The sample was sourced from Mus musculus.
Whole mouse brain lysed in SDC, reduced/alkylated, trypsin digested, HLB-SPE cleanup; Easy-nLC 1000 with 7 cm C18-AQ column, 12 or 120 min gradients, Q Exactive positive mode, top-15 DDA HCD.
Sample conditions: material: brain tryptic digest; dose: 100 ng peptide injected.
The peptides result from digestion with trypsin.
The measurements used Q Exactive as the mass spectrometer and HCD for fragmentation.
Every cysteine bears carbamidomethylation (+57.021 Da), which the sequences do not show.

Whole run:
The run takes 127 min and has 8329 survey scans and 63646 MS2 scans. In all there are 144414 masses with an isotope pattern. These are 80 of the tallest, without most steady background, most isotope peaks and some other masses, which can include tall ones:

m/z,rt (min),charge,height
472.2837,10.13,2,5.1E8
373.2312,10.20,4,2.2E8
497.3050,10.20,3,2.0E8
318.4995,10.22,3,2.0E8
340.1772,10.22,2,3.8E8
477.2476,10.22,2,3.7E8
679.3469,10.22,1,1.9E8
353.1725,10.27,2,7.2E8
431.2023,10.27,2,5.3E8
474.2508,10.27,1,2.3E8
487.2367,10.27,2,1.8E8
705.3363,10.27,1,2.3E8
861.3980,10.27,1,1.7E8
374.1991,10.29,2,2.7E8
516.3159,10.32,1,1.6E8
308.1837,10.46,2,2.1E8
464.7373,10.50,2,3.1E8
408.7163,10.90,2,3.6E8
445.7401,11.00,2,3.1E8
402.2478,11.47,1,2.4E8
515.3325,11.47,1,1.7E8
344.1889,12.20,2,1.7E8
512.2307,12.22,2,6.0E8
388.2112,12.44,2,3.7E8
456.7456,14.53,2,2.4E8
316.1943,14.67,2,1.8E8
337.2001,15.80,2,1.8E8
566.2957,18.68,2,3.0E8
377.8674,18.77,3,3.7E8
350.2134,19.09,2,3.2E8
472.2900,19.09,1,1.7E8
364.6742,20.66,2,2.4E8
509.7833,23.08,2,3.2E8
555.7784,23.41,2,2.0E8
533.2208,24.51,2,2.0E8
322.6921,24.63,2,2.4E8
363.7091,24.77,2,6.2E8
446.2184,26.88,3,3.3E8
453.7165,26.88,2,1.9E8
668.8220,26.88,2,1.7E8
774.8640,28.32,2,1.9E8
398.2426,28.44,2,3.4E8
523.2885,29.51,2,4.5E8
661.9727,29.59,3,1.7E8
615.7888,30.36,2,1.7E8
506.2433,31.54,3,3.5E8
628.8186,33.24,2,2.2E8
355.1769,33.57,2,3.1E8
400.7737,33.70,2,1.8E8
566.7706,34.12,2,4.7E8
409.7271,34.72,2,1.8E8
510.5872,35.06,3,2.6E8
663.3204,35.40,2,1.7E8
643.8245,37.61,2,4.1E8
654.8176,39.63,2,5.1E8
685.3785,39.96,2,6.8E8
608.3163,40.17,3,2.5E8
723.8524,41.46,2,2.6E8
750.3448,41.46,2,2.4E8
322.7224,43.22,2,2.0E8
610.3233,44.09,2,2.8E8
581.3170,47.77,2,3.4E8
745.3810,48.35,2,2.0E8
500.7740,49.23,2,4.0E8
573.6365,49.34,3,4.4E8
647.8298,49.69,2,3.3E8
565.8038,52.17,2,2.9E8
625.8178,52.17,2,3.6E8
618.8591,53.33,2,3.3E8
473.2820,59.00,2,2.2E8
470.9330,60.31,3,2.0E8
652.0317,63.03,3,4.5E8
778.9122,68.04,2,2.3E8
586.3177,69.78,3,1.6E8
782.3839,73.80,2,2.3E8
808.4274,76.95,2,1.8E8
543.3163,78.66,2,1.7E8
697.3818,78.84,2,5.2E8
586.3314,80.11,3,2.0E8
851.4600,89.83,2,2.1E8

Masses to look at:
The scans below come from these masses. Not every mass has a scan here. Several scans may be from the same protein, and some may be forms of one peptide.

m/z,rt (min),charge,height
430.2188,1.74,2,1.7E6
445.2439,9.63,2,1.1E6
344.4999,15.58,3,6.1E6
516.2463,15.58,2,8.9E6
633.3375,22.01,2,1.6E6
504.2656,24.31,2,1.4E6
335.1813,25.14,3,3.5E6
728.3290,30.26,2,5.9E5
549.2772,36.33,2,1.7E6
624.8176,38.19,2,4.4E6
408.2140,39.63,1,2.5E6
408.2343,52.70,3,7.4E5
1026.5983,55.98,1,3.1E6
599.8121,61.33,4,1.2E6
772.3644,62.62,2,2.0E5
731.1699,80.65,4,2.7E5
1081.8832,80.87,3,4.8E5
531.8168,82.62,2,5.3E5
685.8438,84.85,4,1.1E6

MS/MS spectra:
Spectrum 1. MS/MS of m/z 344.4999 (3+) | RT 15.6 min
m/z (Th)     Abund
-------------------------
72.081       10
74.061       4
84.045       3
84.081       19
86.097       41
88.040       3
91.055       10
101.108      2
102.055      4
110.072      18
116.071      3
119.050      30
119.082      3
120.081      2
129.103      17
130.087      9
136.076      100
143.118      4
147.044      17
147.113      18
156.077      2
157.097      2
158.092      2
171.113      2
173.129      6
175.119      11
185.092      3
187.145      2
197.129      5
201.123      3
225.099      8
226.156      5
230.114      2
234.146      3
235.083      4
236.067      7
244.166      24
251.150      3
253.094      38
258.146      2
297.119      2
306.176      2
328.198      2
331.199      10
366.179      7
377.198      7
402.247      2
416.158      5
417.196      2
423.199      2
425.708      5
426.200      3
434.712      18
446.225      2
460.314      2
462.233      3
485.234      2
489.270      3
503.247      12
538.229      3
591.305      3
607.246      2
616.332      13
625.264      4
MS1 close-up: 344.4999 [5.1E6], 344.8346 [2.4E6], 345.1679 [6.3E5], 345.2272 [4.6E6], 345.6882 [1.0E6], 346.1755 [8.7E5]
Match: YDHLGDSPK (almost certain)
Source protein: NADH-ubiquinone oxidoreductase 75 kDa subunit, mitochondrial (Ndufs1, Q91VD9)
Identified fragments: y1++ (74.061), K-NH3 immonium (84.081), L/I immonium (86.097), D immonium (88.040), K immonium (101.108), H immonium (110.072), y1-H2O (129.103), y1-NH3 (130.087), Y immonium (136.076), int(LG-CO) (143.118), y1 (147.113), y3-H2O++ (157.097), int(LG) (171.113), int(SP) (185.092), int(DH-CO) (225.099), y2-H2O (226.156), y2 (244.166), int(HL) (251.150), int(DH) (253.094), y3 (331.199), int(DHL) (366.179), y7++ (377.198), b3 (416.158), int(DHLG) (423.199), y8-H2O++ (425.708), y8-NH3++ (426.200), y8++ (434.712), y4 (446.225), y5-H2O (485.234), y5 (503.247), y6 (616.332)

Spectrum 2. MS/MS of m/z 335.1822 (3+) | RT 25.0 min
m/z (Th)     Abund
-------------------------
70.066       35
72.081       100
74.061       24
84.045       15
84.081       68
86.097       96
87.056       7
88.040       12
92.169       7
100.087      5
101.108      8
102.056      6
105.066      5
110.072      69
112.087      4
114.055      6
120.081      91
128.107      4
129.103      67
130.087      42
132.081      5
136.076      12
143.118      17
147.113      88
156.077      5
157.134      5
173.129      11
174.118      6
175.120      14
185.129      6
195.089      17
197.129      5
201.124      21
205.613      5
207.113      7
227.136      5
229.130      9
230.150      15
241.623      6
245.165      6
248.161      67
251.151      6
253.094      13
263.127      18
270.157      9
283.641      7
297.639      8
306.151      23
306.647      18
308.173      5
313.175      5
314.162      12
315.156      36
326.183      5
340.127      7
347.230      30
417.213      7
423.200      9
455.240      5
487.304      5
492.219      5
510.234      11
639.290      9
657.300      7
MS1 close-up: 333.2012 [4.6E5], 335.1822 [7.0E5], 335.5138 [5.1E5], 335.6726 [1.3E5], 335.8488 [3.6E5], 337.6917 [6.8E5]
Match: GIHDSFVTK (almost certain)
Source protein: Succinate-semialdehyde dehydrogenase, mitochondrial (Aldh5a1, Q8BWF0)
Identified fragments: V immonium (72.081), y1++ (74.061), K-NH3 immonium (84.081), L/I immonium (86.097), D immonium (88.040), K immonium (101.108), H immonium (110.072), F immonium (120.081), y1-H2O (129.103), y1-NH3 (130.087), a2 (143.118), y1 (147.113), int(VT-CO) (173.129), y3++ (174.118), int(VT) (201.124), y2-H2O (230.150), y2 (248.161), int(IH) (251.151), int(HD) (253.094), b3 (308.173), int(HDS) (340.127), y3 (347.230), y7++ (417.213), b4 (423.200), b5-H2O (492.219), b5 (510.234), b6-H2O (639.290), b6 (657.300)

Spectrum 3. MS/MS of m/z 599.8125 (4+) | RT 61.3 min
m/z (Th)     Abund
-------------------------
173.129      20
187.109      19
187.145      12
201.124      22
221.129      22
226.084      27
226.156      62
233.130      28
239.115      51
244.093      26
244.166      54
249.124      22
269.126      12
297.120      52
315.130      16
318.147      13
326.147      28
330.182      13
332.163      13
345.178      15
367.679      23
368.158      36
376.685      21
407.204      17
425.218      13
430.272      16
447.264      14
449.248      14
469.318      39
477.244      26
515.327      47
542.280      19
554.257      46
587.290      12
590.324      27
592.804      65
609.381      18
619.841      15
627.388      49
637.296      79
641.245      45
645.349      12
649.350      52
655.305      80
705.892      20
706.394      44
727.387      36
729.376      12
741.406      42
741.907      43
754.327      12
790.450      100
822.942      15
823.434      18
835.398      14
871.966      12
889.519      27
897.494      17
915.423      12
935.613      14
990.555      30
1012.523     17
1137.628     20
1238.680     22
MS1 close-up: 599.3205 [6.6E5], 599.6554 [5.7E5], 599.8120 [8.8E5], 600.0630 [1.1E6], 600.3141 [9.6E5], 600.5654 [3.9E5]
Match: THSVETPYGSVTFTVYGTPKPK (almost certain)
Source protein: Protein NDRG2 (Ndrg2, Q9QYG0)
Identified fragments: int(VT-CO) (173.129), int(SV) (187.109), int(VT) (201.124), int(TF-CO) (221.129), y2-H2O (226.156), b2 (239.115), y2 (244.166), int(TF) (249.124), int(PYG) (318.147), b3 (326.147), int(GSVT) (345.178), b7-H2O++ (367.679), b7++ (376.685), b4-H2O (407.204), b4 (425.218), y4 (469.318), b5 (554.257), y6-H2O (609.381), y11++ (619.841), y6 (627.388), b6-H2O (637.296), b6 (655.305), y14++ (741.406), y14++ 13C (741.907), y7 (790.450), y15++ (822.942), y8 (889.519), b8 (915.423), y9 (990.555), y10 (1137.628), y11 (1238.680)

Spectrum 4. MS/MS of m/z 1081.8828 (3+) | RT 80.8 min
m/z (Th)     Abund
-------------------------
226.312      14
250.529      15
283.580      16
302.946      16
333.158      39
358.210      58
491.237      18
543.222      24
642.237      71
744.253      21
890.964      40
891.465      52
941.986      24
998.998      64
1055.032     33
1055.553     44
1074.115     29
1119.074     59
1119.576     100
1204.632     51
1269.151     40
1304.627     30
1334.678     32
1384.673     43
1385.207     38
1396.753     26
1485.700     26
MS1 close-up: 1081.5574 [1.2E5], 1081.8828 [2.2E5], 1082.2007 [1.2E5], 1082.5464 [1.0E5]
Match: FGQAATMEGIGAIGGTPPAFN[Deamidated]RPAPGAEFAPNK (more likely than not)
Source protein: Non-POU domain-containing octamer-binding protein (Nono, Q99K48), if the peptide is right
Identified fragments: b3 (333.158), y3 (358.210), y17++ (891.465), y18++ (941.986), y20++ (998.998), y21++ (1055.553), y23++ (1119.576), y25++ (1204.632), y26++ (1269.151), b14 (1304.627), y27++ (1334.678), y28++ (1385.207)

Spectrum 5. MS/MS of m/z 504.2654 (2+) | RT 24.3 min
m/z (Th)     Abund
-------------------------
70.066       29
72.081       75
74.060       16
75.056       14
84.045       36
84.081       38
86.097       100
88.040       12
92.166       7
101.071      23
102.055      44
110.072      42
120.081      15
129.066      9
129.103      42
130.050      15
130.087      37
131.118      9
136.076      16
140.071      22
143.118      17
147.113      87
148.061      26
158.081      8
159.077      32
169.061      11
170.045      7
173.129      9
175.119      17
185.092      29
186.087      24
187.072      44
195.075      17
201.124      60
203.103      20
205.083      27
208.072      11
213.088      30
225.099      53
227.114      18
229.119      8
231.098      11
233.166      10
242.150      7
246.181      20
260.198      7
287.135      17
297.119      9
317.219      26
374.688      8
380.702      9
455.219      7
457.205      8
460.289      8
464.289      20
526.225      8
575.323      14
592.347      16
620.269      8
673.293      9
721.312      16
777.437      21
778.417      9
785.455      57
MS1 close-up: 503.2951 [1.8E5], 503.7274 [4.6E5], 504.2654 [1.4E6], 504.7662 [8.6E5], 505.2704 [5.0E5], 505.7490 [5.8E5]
Match: ETGQQFAVK (almost certain)
Source protein: Peripheral plasma membrane protein CASK (Cask, O70589)
Identified fragments: V immonium (72.081), T immonium (74.060), E-H2O immonium (84.045), K-NH3 immonium (84.081), Q immonium (101.071), a1 (102.055), F immonium (120.081), y1-H2O (129.103), y1-NH3 (130.087), y1 (147.113), a2 (203.103), b2-H2O (213.088), b2 (231.098), y2 (246.181), int(TGQ) (287.135), y3 (317.219), y7-NH3++ (380.702), y4 (464.289), b5-H2O (526.225), y5-NH3 (575.323), y5 (592.347), b6-H2O (673.293)

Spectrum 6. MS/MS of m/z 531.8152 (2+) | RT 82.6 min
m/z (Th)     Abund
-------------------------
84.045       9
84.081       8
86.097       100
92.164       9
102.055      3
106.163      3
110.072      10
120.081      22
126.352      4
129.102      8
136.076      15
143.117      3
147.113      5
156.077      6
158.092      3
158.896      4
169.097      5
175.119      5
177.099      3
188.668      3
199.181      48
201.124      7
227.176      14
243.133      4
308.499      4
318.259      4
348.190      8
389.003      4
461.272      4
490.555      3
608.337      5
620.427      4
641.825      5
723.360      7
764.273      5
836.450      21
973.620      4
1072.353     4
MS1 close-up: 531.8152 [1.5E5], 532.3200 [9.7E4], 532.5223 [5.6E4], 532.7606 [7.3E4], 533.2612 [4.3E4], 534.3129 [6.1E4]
Match: LILDFLNSK (almost certain)
Source protein: WD repeat-containing protein 47 (Wdr47, Q8CGF6)
Identified fragments: K-NH3 immonium (84.081), L/I immonium (86.097), F immonium (120.081), y1-H2O (129.102), y1 (147.113), a2 (199.181), b2 (227.176), y3 (348.190), y4 (461.272), y5 (608.337), y6 (723.360), y7 (836.450)

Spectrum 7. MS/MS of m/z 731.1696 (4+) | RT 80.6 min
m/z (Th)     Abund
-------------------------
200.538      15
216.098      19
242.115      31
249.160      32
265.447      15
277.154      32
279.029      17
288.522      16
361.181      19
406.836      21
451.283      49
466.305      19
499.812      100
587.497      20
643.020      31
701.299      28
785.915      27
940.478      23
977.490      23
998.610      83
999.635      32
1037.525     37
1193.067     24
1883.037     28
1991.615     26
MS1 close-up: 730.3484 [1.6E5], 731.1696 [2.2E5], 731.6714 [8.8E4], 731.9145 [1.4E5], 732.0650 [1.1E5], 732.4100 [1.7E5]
Match: SPGLLSPTFRPGIPSSQTVPPPLPKPPR at M+1 (about even)
Source protein: Phosphatidylinositol 4,5-bisphosphate 5-phosphatase A (Inpp5j, P59644), if the peptide is right
Identified fragments: b3 (242.115), y4++ (249.160), y8++ (451.283), y9++ (499.812), y9 (998.610)

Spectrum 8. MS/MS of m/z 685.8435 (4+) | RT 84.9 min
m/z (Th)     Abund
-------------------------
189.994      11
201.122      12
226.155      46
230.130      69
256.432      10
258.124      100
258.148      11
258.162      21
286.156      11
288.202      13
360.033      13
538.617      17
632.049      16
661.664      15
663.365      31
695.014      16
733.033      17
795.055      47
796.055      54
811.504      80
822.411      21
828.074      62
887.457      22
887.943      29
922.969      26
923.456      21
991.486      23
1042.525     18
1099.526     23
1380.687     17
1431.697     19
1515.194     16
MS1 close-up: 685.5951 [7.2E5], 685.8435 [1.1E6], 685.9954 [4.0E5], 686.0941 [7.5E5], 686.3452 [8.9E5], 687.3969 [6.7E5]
Match: not identified

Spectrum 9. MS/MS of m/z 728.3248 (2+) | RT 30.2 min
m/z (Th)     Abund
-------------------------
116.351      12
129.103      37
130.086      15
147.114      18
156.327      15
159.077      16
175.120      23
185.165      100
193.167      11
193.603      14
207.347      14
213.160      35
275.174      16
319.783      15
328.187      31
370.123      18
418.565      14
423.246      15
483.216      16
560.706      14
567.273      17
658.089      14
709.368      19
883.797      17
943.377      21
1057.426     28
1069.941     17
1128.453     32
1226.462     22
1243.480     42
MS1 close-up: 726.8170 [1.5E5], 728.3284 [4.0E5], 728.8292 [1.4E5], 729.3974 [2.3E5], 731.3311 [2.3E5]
Match: VLDANTCDYEQK (almost certain)
Source protein: Serine/threonine-protein kinase MARK1 (Mark1, Q8VHJ5)
Identified fragments: y1-H2O (129.103), y1-NH3 (130.086), y1 (147.114), a2 (185.165), b2 (213.160), y2 (275.174), b3 (328.187), y4 (567.273), y7 (943.377), y8 (1057.426), y9 (1128.453), y10-NH3 (1226.462), y10 (1243.480)

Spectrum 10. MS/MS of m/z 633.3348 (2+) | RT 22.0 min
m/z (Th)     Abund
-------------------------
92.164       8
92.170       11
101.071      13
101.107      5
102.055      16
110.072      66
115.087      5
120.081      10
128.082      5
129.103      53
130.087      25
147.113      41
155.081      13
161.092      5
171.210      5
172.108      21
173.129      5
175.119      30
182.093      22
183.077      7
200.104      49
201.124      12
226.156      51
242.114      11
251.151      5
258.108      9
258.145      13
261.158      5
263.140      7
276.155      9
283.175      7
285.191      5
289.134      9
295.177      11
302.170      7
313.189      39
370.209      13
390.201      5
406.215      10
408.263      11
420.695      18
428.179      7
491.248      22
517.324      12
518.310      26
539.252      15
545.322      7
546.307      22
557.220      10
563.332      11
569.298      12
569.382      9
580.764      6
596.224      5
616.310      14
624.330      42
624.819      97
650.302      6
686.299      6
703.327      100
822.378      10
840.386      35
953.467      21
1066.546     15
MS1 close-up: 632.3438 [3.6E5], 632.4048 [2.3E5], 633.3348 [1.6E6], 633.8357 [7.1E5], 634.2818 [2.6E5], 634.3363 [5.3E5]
Match: QAILHPDTNEK (almost certain)
Source protein: Sideroflexin-5 (Sfxn5, Q925N0)
Identified fragments: a1 (101.071), K immonium (101.107), E immonium (102.055), H immonium (110.072), y1-H2O (129.103), y1-NH3 (130.087), y1 (147.113), a2 (172.108), b2-H2O (182.093), b2-NH3 (183.077), b2 (200.104), int(LH) (251.151), y2-H2O (258.145), y2 (276.155), a3 (285.191), b3-H2O (295.177), b3 (313.189), y3 (390.201), b4-H2O (408.263), y7++ (420.695), int(PDTN) (428.179), y4 (491.248), b5-H2O (545.322), b5-NH3 (546.307), int(PDTNE) (557.220), b5 (563.332), y10++ (569.298), precursor-H2O++ (624.330), precursor-NH3++ (624.819), y6-NH3 (686.299), y6 (703.327), y7-H2O (822.378), y7 (840.386), y8 (953.467), y9 (1066.546)

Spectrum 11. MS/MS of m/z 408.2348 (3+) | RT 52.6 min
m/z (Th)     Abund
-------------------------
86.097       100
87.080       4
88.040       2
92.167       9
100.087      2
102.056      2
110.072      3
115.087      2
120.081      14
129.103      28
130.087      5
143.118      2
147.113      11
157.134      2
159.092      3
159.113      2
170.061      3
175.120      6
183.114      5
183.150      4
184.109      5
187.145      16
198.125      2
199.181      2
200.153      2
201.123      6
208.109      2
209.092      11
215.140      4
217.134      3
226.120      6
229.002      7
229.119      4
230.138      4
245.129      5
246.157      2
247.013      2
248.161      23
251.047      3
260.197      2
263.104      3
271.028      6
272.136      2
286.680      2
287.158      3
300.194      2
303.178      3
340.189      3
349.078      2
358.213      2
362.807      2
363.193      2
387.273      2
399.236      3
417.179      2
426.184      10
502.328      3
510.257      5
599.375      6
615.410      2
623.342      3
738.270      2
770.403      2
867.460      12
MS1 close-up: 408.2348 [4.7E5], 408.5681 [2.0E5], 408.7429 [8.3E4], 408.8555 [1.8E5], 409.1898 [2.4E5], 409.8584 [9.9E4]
Match: no peptide assigned

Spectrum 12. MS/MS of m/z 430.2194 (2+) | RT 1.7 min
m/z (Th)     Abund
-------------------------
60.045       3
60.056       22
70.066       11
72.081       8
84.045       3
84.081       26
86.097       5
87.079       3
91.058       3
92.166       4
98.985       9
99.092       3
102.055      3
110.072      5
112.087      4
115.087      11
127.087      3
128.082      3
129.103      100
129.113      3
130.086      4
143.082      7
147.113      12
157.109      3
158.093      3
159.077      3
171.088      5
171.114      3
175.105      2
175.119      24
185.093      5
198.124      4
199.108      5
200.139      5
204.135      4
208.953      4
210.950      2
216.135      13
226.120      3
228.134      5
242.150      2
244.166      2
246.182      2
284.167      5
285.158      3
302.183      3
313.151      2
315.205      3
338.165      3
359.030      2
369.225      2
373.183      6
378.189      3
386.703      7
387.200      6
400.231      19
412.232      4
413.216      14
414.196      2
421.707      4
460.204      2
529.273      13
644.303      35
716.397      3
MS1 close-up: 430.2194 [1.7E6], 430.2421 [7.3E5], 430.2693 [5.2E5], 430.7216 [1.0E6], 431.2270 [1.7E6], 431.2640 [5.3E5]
Match: SKDEPQR (almost certain)
Source protein: CD9 antigen (Cd9, P40240)
Identified fragments: a1 (60.045), P immonium (70.066), E-H2O immonium (84.045), K-NH3 immonium (84.081), E immonium (102.055), R-NH3 immonium (112.087), R immonium (129.113), y1-H2O (157.109), y1-NH3 (158.093), y1 (175.119), b2-H2O (198.124), b2-NH3 (199.108), b2 (216.135), b3-H2O (313.151), y6-NH3++ (378.189), y6++ (386.703), y3 (400.231), precursor-NH3++ (421.707), b4 (460.204), y4 (529.273), y5 (644.303)

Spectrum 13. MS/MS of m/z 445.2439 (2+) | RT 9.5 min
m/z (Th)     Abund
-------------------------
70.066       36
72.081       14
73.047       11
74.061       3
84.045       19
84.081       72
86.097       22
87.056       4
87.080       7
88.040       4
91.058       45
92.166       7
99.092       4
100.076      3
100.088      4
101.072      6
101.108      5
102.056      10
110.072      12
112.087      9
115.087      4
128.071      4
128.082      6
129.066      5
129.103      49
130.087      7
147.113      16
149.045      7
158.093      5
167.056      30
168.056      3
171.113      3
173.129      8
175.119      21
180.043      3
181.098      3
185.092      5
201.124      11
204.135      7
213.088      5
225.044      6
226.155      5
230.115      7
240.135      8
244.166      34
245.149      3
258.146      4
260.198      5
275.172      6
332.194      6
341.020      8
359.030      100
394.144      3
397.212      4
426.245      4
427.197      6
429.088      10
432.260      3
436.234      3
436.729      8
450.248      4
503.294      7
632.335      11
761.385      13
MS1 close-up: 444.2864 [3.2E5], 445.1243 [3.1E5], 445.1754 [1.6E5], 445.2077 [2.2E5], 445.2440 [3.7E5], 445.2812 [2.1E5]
Match: KEEAGSLR (highly likely)
Source protein: G protein-regulated inducer of neurite outgrowth 1 (Gprin1, Q3UNH4)
Identified fragments: E-H2O immonium (84.045), K-NH3 immonium (84.081), L/I immonium (86.097), a1 (101.108), E immonium (102.056), R-NH3 immonium (112.087), y1-NH3 (158.093), y1 (175.119), b2-H2O (240.135), b2 (258.146), y4 (432.260), precursor-H2O++ (436.234), precursor-NH3++ (436.729), y5 (503.294), y6 (632.335), y7 (761.385)

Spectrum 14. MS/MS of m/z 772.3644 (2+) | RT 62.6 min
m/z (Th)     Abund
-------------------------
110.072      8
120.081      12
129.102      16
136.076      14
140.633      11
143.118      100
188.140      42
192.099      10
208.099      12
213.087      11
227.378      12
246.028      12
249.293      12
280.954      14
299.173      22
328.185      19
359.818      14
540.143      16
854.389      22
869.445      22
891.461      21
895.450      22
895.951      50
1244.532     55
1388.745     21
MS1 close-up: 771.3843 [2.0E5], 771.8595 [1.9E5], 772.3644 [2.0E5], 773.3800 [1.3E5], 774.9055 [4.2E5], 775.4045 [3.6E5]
Match: AINFSDCTVCLDK at M+1 (less likely)
Source protein: Intermembrane lipid transfer protein VPS13B (Vps13b, Q80TY5), if the peptide is right
Identified fragments: F immonium (120.081), y1-H2O (129.102), b3 (299.173), y10 (1244.532)

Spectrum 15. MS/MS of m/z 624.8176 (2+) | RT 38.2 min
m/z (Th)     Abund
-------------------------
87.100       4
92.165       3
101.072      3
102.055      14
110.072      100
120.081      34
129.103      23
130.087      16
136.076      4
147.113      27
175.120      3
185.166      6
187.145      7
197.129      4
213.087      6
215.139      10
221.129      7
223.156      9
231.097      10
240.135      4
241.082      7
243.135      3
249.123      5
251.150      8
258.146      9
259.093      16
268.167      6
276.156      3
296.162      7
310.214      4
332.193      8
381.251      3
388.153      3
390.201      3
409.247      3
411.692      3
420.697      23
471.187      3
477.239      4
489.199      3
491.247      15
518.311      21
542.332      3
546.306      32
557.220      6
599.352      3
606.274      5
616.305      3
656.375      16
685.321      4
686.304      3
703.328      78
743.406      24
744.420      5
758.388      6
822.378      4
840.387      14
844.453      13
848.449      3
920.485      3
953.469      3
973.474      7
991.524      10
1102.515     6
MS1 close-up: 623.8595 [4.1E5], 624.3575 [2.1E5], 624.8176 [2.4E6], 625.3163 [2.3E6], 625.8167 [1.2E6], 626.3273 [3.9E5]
Compared with scan 10, the neutral mass is about 17.03 Da lighter. Shared peaks include scan 10's y1, y2, y3, y4, y6, y7, y7++ and y8. Shifted by that mass: that scan's b3 to 296.162, b5 to 546.306.
Match: [Gln->pyro-Glu]-QAILHPDTNEK (almost certain)
Source protein: Sideroflexin-5 (Sfxn5, Q925N0)
Identified fragments: Q immonium (101.072), E immonium (102.055), H immonium (110.072), y1-H2O (129.103), y1-NH3 (130.087), y1 (147.113), int(PD) (213.087), int(LH-CO) (223.156), int(LH) (251.150), y2-H2O (258.146), a3 (268.167), y2 (276.156), b3 (296.162), a4 (381.251), y3 (390.201), b4 (409.247), y7-H2O++ (411.692), y7++ (420.697), y8++ (477.239), y4 (491.247), a5 (518.311), b5 (546.306), int(PDTNE) (557.220), y5 (606.274), precursor-NH3++ (616.305), y6-H2O (685.321), y6-NH3 (686.304), y6 (703.328), b7 (758.388), y7-H2O (822.378), y7 (840.387), y8 (953.469), b9 (973.474), b10 (1102.515)

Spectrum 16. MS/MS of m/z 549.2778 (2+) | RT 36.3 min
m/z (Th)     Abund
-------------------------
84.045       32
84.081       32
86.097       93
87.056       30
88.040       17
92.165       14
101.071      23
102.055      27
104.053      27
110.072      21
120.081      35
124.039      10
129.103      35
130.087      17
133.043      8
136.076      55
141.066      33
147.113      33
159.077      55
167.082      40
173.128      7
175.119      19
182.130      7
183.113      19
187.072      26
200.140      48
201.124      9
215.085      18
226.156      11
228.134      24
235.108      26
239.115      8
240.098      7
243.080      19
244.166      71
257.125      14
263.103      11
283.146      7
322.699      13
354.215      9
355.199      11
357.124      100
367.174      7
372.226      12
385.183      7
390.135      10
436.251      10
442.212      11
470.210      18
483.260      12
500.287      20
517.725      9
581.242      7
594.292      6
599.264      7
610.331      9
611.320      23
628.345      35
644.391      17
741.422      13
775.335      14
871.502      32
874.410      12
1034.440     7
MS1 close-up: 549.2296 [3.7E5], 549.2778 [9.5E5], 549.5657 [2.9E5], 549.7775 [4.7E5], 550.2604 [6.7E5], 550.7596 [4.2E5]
Match: [Gln->pyro-Glu]-QMNLQQQPK (almost certain)
Source protein: Serine/threonine-protein kinase PAK 1 (Pak1, O88643) (or a close relative)
Identified fragments: a1 (84.045), K-NH3 immonium (84.081), L/I immonium (86.097), N immonium (87.056), Q immonium (101.071), M immonium (104.053), y1-H2O (129.103), y1-NH3 (130.087), y1 (147.113), a2 (215.085), y2-H2O (226.156), b2 (243.080), y2 (244.166), y3-H2O (354.215), y3-NH3 (355.199), b3 (357.124), y3 (372.226), int(QQQ) (385.183), a4 (442.212), b4 (470.210), y4-NH3 (483.260), y4 (500.287), b5-NH3 (581.242), y5-NH3 (611.320), y5 (628.345), y6 (741.422)

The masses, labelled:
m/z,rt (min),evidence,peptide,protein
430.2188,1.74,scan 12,SKDEPQR,Cd9
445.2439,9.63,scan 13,KEEAGSLR,Gprin1
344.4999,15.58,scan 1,YDHLGDSPK,Ndufs1
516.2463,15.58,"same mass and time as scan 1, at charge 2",YDHLGDSPK,Ndufs1
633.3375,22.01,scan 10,QAILHPDTNEK,Sfxn5
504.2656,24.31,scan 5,ETGQQFAVK,Cask
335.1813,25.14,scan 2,GIHDSFVTK,Aldh5a1
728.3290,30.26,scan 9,VLDANTCDYEQK,Mark1
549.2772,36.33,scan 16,[Gln->pyro-Glu]-QMNLQQQPK,Pak1 (or a close relative)
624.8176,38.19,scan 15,[Gln->pyro-Glu]-QAILHPDTNEK,Sfxn5
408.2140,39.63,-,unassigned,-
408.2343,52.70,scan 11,unassigned,-
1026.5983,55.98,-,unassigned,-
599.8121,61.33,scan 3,THSVETPYGSVTFTVYGTPKPK,Ndrg2
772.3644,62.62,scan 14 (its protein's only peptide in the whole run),AINFSDCTVCLDK at M+1 (only a guess),"Vps13b, if the peptide is right (rests on one peptide)"
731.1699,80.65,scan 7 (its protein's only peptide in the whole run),SPGLLSPTFRPGIPSSQTVPPPLPKPPR at M+1 (uncertain),"Inpp5j, if the peptide is right (rests on one peptide)"
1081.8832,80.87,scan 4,FGQAATMEGIGAIGGTPPAFN[Deamidated]RPAPGAEFAPNK (uncertain),"Nono, if the peptide is right"
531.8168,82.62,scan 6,LILDFLNSK,Wdr47
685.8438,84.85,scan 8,unassigned,-